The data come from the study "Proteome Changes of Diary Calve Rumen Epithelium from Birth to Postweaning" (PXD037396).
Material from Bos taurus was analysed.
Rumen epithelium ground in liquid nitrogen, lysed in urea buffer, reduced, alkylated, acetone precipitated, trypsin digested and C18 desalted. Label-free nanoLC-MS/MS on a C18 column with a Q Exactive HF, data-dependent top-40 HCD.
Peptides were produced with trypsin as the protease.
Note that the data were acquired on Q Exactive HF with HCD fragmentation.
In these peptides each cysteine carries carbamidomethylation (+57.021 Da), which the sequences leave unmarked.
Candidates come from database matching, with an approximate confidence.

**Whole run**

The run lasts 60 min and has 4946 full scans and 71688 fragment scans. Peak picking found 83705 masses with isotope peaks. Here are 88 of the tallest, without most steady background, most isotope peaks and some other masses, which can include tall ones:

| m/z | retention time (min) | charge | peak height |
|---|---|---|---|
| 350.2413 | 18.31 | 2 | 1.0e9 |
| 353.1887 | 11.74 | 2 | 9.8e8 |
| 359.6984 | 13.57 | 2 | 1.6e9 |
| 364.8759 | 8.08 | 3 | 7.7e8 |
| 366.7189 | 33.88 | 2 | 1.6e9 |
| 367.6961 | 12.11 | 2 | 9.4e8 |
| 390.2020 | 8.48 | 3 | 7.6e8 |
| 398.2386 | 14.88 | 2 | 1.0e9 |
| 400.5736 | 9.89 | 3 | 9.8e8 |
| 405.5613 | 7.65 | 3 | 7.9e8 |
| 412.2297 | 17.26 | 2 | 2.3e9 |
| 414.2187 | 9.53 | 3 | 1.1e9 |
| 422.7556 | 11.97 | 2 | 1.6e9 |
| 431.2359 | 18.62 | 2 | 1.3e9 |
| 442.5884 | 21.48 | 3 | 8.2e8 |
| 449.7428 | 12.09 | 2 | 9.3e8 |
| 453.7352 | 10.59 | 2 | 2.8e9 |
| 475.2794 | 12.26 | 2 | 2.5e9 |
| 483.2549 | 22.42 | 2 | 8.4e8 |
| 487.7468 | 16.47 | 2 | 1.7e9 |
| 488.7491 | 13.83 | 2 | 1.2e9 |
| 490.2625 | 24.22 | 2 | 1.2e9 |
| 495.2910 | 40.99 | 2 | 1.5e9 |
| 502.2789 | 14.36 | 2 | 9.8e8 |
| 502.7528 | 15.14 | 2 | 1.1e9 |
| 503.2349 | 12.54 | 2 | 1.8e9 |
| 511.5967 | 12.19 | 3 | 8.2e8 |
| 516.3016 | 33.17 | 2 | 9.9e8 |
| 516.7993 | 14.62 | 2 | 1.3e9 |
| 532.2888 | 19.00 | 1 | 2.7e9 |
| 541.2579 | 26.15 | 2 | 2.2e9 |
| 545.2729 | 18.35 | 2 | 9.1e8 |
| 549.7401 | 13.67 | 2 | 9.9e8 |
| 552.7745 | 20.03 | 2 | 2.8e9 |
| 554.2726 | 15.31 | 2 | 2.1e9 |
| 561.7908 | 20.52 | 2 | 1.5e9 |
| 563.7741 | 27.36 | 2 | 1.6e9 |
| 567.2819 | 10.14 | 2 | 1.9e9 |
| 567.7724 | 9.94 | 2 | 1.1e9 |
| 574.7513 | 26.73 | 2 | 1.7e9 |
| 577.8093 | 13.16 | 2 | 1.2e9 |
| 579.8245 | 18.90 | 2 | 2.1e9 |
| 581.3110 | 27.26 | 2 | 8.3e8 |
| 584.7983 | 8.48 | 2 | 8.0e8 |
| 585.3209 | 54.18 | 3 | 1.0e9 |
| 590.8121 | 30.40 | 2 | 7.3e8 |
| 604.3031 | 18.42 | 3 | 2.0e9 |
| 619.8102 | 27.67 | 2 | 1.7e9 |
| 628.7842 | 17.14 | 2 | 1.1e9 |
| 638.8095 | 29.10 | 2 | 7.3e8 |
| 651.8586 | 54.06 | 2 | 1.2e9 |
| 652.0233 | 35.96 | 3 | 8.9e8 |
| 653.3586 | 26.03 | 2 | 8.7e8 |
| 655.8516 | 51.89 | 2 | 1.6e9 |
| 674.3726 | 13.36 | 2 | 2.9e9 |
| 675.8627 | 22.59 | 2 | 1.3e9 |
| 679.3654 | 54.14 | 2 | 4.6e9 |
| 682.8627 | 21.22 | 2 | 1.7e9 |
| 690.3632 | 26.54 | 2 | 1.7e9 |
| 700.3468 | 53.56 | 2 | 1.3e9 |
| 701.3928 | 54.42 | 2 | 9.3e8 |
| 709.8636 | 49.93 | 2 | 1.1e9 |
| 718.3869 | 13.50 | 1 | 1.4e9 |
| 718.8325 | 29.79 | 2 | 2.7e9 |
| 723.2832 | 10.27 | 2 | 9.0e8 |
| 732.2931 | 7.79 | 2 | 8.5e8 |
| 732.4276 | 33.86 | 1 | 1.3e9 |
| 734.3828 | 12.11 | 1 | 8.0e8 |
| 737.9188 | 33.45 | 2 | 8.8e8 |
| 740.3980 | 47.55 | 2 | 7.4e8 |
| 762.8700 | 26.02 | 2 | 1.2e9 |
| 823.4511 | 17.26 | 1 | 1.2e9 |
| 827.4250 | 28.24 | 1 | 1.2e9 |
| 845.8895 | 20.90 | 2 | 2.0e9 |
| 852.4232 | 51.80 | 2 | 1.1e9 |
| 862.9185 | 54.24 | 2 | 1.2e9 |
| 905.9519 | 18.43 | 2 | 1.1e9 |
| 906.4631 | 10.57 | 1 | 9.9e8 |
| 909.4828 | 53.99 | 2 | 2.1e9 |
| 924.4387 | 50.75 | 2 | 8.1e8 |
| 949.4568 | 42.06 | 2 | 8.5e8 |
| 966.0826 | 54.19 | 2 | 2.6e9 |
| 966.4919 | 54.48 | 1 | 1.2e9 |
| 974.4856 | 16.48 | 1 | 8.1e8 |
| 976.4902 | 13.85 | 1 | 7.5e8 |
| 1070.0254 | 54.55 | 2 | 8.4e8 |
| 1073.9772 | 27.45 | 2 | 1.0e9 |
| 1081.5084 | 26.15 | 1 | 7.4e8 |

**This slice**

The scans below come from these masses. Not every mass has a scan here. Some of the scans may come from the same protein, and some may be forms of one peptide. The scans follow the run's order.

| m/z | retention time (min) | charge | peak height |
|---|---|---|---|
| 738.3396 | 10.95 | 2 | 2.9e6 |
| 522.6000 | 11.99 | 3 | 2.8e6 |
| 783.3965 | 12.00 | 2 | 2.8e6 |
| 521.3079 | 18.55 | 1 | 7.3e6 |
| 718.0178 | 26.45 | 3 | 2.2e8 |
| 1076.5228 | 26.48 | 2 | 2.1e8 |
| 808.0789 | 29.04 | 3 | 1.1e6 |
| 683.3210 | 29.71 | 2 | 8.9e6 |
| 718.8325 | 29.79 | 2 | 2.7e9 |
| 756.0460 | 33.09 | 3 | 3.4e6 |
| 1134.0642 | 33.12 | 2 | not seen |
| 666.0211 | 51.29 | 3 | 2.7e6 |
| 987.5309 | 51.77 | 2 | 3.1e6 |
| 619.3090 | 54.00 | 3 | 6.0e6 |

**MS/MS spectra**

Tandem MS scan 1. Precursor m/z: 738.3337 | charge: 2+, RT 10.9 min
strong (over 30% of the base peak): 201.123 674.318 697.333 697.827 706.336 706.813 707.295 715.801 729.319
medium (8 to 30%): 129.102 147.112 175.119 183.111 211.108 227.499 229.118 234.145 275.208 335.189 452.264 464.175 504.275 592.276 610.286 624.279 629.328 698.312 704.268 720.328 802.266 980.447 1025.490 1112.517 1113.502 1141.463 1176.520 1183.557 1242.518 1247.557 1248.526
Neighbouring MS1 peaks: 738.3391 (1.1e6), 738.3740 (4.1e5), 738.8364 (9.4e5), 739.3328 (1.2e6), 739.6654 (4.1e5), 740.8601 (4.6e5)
Identified fragments: 147.112 (y1 +K) | 234.145 (y2 +S) | 335.189 (y3 +T) | 1176.520 (y10) | 1247.557 (y11 +A) | 624.279 (y11^2) | 229.118 (b2 +EV) | 1141.463 (b10) | 1242.518 (b11 +T) | 129.102 (y1-18) | 706.336 (y6-17) | 1025.490 (y9-64) | 1112.517 (y10-64) | 1183.557 (y11-64) | 592.276 (y11-64^2) | 211.108 (b2-18) | 201.123 (a2) | 729.319 (parent-18^2)
Peptide call: EVASNTEM[Oxidation]IQTSK plus a sodium ion in place of a proton (+21.982 Da), site not determined - 0.40
Source protein: KRT15 protein (KRT15, Q17QL7), if the peptide is right

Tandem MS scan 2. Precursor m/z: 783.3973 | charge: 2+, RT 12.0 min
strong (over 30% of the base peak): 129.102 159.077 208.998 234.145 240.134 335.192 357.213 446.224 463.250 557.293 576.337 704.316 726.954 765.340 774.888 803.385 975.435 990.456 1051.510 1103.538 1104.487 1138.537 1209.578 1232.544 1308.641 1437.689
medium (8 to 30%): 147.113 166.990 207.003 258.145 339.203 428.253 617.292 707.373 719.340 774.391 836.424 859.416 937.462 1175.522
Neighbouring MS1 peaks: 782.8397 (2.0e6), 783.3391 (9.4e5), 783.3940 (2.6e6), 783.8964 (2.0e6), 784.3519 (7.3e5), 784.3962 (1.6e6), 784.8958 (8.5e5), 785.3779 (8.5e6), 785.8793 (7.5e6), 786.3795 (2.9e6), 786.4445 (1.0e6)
Identified fragments: 147.113 (y1 +K) | 234.145 (y2 +S) | 335.192 (y3 +T) | 463.250 (y4 +Q) | 576.337 (y5 +I) | 707.373 (y6 +M) | 836.424 (y7 +E) | 937.462 (y8 +T) | 1051.510 (y9 +N) | 1138.537 (y10 +S) | 1209.578 (y11 +A) | 1308.641 (y12 +V) | 1437.689 (y13 +E) | 719.340 (y13^2) | 258.145 (b2 +KE) | 357.213 (b3 +V) | 428.253 (b4 +A) | 859.416 (b8) | 990.456 (b9 +M) | 1103.538 (b10 +I) | 129.102 (y1-18) | 446.224 (y4-17) | 240.134 (b2-18) | 339.203 (b3-18) | 774.391 (parent-18^2) | 774.888 (parent-17^2) | 159.077 (internal AS)
Peptide call: KEVASNTEMIQTSK - 0.99
Source protein: KRT15 protein (KRT15, Q17QL7)

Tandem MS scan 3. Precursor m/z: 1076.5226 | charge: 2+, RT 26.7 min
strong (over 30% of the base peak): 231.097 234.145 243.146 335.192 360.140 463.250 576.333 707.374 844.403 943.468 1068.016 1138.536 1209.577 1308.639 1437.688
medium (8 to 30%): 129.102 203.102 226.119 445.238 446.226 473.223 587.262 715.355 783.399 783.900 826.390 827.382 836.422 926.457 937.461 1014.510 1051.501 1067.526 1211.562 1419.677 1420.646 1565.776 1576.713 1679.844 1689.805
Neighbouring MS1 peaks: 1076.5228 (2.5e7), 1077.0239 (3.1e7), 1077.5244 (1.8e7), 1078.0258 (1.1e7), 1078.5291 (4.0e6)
Against scan 2, the neutral mass is about 586.25 Da heavier. Recurring here: scan 2's y6, y7, y8, y9, y10, y11, y12 and y13. Shifted by that mass: scan 2's b2 to 844.403 (b7 here), b3 to 943.468 (b8 here), b4 to 1014.510 (b9 here), b9 to 1576.713 (b14 here), b10 to 1689.805 (b15 here).
Identified fragments: 234.145 (y2 +SK) | 335.192 (y3 +T) | 463.250 (y4 +Q) | 576.333 (y5 +I) | 707.374 (y6 +M) | 836.422 (y7 +E) | 937.461 (y8 +T) | 1051.501 (y9 +N) | 1138.536 (y10 +S) | 1209.577 (y11 +A) | 1308.639 (y12 +V) | 1437.688 (y13 +E) | 1565.776 (y14 +K) | 783.399 (y14^2) | 1679.844 (y15 +N) | 231.097 (b2 +TE) | 360.140 (b3 +E) | 473.223 (b4 +L) | 587.262 (b5 +N) | 715.355 (b6 +K) | 844.403 (b7 +E) | 943.468 (b8 +V) | 1014.510 (b9 +A) | 1576.713 (b14) | 1689.805 (b15 +I) | 129.102 (y1-18) | 445.238 (y4-18) | 446.226 (y4-17) | 1419.677 (y13-18) | 1420.646 (y13-17) | 826.390 (b7-18) | 827.382 (b7-17) | 926.457 (b8-17) | 203.102 (a2) | 1067.526 (parent-18^2) | 1068.016 (parent-17^2) | 243.146 (internal NK) | 783.900 (y14^2 iso1)
Peptide call: TEELNKEVASNTEMIQTSK - 0.99
Source protein: KRT15 protein (KRT15, Q17QL7)

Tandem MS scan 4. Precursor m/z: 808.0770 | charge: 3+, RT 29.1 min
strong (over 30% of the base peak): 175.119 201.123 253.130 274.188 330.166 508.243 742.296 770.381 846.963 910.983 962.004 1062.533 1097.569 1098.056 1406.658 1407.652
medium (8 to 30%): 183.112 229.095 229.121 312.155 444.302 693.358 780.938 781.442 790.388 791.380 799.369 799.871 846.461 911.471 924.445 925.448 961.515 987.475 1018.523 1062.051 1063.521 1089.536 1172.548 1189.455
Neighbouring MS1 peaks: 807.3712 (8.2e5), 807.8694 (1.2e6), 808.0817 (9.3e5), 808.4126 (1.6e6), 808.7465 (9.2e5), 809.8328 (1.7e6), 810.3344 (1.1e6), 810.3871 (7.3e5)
Identified fragments: 175.119 (y1 +R) | 444.302 (y3 +LR) | 780.938 (y13^2) | 846.461 (y14^2 +M) | 910.983 (y15^2 +E) | 961.515 (y16^2 +T) | 1018.523 (y17^2 +N) | 1062.051 (y18^2 +S) | 1097.569 (y19^2 +A) | 229.121 (b2 +EV) | 201.123 (a2) | 312.155 (internal ITD-18) | 330.166 (internal ITD) | 781.442 (y13^2 iso1) | 846.963 (y14^2 iso1)
Peptide call: EVASNTEMIQTSKTEITDLRR - 0.90
Source protein: KRT15 protein (KRT15, Q17QL7)

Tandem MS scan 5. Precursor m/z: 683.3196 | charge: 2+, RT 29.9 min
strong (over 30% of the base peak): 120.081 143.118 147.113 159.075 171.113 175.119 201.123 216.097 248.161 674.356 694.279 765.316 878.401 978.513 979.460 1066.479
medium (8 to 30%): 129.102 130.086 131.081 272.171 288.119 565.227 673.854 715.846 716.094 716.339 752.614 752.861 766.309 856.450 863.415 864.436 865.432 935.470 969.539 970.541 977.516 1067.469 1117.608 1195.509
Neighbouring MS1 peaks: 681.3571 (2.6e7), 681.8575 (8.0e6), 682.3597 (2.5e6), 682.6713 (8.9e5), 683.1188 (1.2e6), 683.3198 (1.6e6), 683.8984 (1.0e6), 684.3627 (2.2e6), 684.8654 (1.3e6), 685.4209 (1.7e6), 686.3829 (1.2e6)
Identified fragments: 175.119 (y1 +R) | 694.279 (y5) | 765.316 (y6 +A) | 878.401 (y7 +L) | 1066.479 (y9 +ST) | 1195.509 (y10 +E) | 171.113 (b2 +GL) | 143.118 (a2)
Peptide call: GLESTLAETECR - 0.99
Source protein: KRT15 protein (KRT15, Q17QL7)

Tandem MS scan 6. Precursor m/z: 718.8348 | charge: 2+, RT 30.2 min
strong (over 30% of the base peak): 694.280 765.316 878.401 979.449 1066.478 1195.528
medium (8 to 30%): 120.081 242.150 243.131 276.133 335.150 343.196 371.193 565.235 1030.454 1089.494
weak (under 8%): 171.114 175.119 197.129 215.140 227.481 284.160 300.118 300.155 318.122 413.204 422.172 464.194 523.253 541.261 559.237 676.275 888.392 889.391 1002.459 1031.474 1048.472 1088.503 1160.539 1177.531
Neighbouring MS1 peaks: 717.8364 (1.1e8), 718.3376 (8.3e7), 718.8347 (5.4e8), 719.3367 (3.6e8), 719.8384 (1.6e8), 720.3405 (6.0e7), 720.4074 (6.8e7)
Compared with scan 5, this peptide measures about 71.03 Da heavier. Recurring here: scan 5's y1, y5, y6, y7, y9 and y10. Shifted by that mass: scan 5's b2 to 242.150 (b3 here).
Identified fragments: 175.119 (y1 +R) | 335.150 (y2 +C) | 464.194 (y3 +E) | 565.235 (y4 +T) | 694.280 (y5 +E) | 765.316 (y6 +A) | 878.401 (y7 +L) | 979.449 (y8 +T) | 1066.478 (y9 +S) | 1195.528 (y10 +E) | 242.150 (b3 +AGL) | 371.193 (b4 +E) | 318.122 (y2-17) | 676.275 (y5-18) | 1048.472 (y9-18) | 1177.531 (y10-18) | 541.261 (b6-18) | 343.196 (a4) | 171.114 (internal GL) | 197.129 (internal TL-18) | 215.140 (internal TL) | 243.131 (internal LE) | 300.155 (internal GLE)
Peptide call: AGLESTLAETECR - 0.99
Source protein: KRT15 protein (KRT15, Q17QL7)
Probable second peptide in the scan: GAFASLSELHCDK, charge 2, m/z 717.84; its peaks: 276.133 (b3) | 422.172 (y3) | 888.392 (y7) | 1088.503 (y9)

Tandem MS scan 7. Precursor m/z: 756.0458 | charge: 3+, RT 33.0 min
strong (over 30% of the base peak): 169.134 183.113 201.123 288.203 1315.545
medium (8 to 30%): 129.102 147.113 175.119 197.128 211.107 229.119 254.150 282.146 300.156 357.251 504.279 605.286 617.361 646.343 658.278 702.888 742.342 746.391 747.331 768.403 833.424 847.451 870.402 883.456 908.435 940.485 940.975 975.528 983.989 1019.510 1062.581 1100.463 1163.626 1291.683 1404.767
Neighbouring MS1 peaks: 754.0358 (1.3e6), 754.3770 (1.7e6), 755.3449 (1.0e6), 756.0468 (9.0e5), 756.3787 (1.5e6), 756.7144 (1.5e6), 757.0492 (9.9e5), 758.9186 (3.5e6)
Compared with scan 4, the neutral mass is about 156.09 Da lighter. The peaks in common include scan 4's b2 and y1. Shifted by that mass, divided by the ion's charge: scan 4's y3 to 288.203 (y2 here), y13^2 to 702.888 (y12^2 here), y14^2 to 768.403 (y13^2 here), y16^2 to 883.456 (y15^2 here), y17^2 to 940.485 (y16^2 here).
Identified fragments: 175.119 (y1 +R) | 288.203 (y2 +L) | 504.279 (y4 +TD) | 617.361 (y5 +I) | 847.451 (y7 +TE) | 1062.581 (y9 +SK) | 1163.626 (y10 +T) | 1291.683 (y11 +Q) | 646.343 (y11^2) | 1404.767 (y12 +I) | 702.888 (y12^2) | 768.403 (y13^2 +M) | 883.456 (y15^2 +TE) | 940.485 (y16^2 +N) | 983.989 (y17^2 +S) | 1019.510 (y18^2 +A) | 229.119 (b2 +EV) | 300.156 (b3 +A) | 211.107 (b2-18) | 282.146 (b3-18) | 201.123 (a2)
Peptide call: EVASNTEMIQTSKTEITDLR - 0.99
Source protein: KRT15 protein (KRT15, Q17QL7)

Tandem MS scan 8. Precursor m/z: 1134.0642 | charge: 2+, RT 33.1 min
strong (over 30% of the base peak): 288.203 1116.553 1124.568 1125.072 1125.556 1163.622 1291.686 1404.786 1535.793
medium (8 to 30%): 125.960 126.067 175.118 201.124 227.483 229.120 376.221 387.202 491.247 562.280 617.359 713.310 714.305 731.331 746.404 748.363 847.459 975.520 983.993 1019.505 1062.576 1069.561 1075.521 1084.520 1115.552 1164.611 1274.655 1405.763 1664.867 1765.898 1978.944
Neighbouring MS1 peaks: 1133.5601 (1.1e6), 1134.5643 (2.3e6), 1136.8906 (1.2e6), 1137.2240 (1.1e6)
Identified fragments: 175.118 (y1 +R) | 288.203 (y2 +L) | 617.359 (y5 +ITD) | 746.404 (y6 +E) | 847.459 (y7 +T) | 1062.576 (y9 +SK) | 1163.622 (y10 +T) | 1291.686 (y11 +Q) | 1404.786 (y12 +I) | 1535.793 (y13 +M) | 1664.867 (y14 +E) | 1765.898 (y15 +T) | 983.993 (y17^2 +SN) | 1019.505 (y18^2 +A) | 229.120 (b2 +EV) | 731.331 (b7) | 1978.944 (b18) | 1274.655 (y11-17) | 713.310 (b7-18) | 714.305 (b7-17) | 201.124 (a2) | 1124.568 (parent-18^2) | 1125.072 (parent-17^2)
Peptide call: EVASNTEMIQTSKTEITDLR at M+1 - 0.99
Source protein: KRT15 protein (KRT15, Q17QL7)

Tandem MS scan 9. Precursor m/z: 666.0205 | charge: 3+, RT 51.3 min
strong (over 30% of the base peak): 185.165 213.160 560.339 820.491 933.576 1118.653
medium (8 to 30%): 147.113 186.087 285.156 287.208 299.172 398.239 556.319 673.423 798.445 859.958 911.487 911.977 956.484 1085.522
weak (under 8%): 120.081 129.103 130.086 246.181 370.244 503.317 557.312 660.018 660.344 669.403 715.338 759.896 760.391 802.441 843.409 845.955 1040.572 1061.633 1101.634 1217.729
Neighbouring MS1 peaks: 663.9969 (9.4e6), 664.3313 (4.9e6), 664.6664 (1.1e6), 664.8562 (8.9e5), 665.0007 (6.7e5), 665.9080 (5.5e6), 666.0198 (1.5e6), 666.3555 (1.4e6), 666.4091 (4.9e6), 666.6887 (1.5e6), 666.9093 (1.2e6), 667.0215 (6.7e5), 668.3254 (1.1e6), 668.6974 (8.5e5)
Identified fragments: -
Peptide call: unassigned

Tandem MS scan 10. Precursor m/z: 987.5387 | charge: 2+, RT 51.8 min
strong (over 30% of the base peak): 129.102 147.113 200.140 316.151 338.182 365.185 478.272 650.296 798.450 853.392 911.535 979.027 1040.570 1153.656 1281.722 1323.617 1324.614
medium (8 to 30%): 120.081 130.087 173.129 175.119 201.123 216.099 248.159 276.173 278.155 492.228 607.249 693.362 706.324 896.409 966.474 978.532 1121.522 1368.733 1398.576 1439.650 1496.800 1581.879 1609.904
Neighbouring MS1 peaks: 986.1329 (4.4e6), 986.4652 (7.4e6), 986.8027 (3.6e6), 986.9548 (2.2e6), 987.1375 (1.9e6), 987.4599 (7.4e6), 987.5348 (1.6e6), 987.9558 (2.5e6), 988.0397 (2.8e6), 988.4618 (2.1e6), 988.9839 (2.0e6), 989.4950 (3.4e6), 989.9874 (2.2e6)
Identified fragments: 147.113 (y1 +K) | 278.155 (y2 +M) | 365.185 (y3 +S) | 478.272 (y4 +L) | 693.362 (y6 +SQ) | 798.450 (b7) | 911.535 (b8 +I) | 1040.570 (b9 +E) | 1153.656 (b10 +L) | 1281.722 (b11 +Q) | 1368.733 (b12 +S) | 1496.800 (b13 +Q) | 1609.904 (b14 +L) | 129.102 (y1-18) | 130.087 (y1-17) | 978.532 (parent-18^2) | 979.027 (parent-17^2) | 173.129 (internal LS-28) | 201.123 (internal LS) | 216.099 (internal QS)
Peptide call: RTLQGLEIELQSQLSMK - 0.50; or RTIQGLEIELQSQLSMK - 0.50
The sequence fits with Ile and with Leu.
Source protein: KRT15 protein (KRT15, Q17QL7)
Probable second peptide in the scan: KFMQDPMEIFVDDETK, charge 2, m/z 986.96; its peaks: 248.159 (y2) | 276.173 (b2) | 492.228 (y4) | 650.296 (b5) | 706.324 (y6) | 853.392 (y7) | 966.474 (y8) | 1323.617 (y11)

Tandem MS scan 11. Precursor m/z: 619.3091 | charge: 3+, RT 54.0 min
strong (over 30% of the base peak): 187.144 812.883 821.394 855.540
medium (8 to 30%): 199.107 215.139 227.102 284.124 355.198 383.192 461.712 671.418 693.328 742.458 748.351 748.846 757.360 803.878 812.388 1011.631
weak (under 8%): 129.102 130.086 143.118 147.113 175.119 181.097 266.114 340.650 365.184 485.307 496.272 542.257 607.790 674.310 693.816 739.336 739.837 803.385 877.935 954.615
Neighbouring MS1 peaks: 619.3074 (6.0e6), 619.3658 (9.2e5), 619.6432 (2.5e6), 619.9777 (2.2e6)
Identified fragments: 147.113 (y1 +K) | 365.184 (y3 +SM) | 757.360 (y13^2) | 821.394 (y14^2 +Q) | 877.935 (y15^2 +L) | 215.139 (b2 +TL) | 129.102 (y1-18) | 130.086 (y1-17) | 748.351 (y13-18^2) | 748.846 (y13-17^2) | 812.388 (y14-18^2) | 812.883 (y14-17^2) | 383.192 (b4-17) | 496.272 (b5-17) | 187.144 (a2)
Peptide call: TLQGLEIELQSQLSMK + a calcium ion in place of two protons (+37.947 Da) (site open) - 0.20; or TIQGLEIELQSQLSMK + a calcium ion in place of two protons (+37.947 Da) (site open) - 0.20
The sequence fits with Ile and with Leu.
Source protein: KRT15 protein (KRT15, Q17QL7), if the peptide is right

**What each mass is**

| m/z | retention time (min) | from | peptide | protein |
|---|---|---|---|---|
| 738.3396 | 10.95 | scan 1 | EVASNTEM[Oxidation]IQTSK + a sodium ion in place of a proton (+21.982 Da) (site open) (only a guess) | KRT15, if the peptide is right |
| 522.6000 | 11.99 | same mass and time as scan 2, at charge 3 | KEVASNTEMIQTSK | KRT15 |
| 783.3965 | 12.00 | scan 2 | KEVASNTEMIQTSK | KRT15 |
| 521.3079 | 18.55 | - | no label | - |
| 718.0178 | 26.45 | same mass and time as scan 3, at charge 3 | TEELNKEVASNTEMIQTSK | KRT15 |
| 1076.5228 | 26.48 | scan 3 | TEELNKEVASNTEMIQTSK | KRT15 |
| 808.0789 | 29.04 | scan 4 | EVASNTEMIQTSKTEITDLRR | KRT15 |
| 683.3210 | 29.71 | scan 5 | GLESTLAETECR | KRT15 |
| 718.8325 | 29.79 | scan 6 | AGLESTLAETECR | KRT15 |
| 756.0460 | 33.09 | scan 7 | EVASNTEMIQTSKTEITDLR | KRT15 |
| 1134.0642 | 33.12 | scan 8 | EVASNTEMIQTSKTEITDLR at M+1 | KRT15 |
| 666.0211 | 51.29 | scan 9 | no label | - |
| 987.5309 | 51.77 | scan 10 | RTLQGLEIELQSQLSMK (I or L uncertain) | KRT15 |
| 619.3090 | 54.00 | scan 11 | TLQGLEIELQSQLSMK with a calcium ion in place of two protons (+37.947 Da) (unlocalised) (only a guess) | KRT15, if the peptide is right |

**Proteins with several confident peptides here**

- Scans 2, 3, 4, 5, 6, 7, 8 and 10: 7 peptides of KRT15 protein (KRT15, Q17QL7). These scans cover residues 299-354 of its 453 residues. Scans 1 and 11 may belong here too.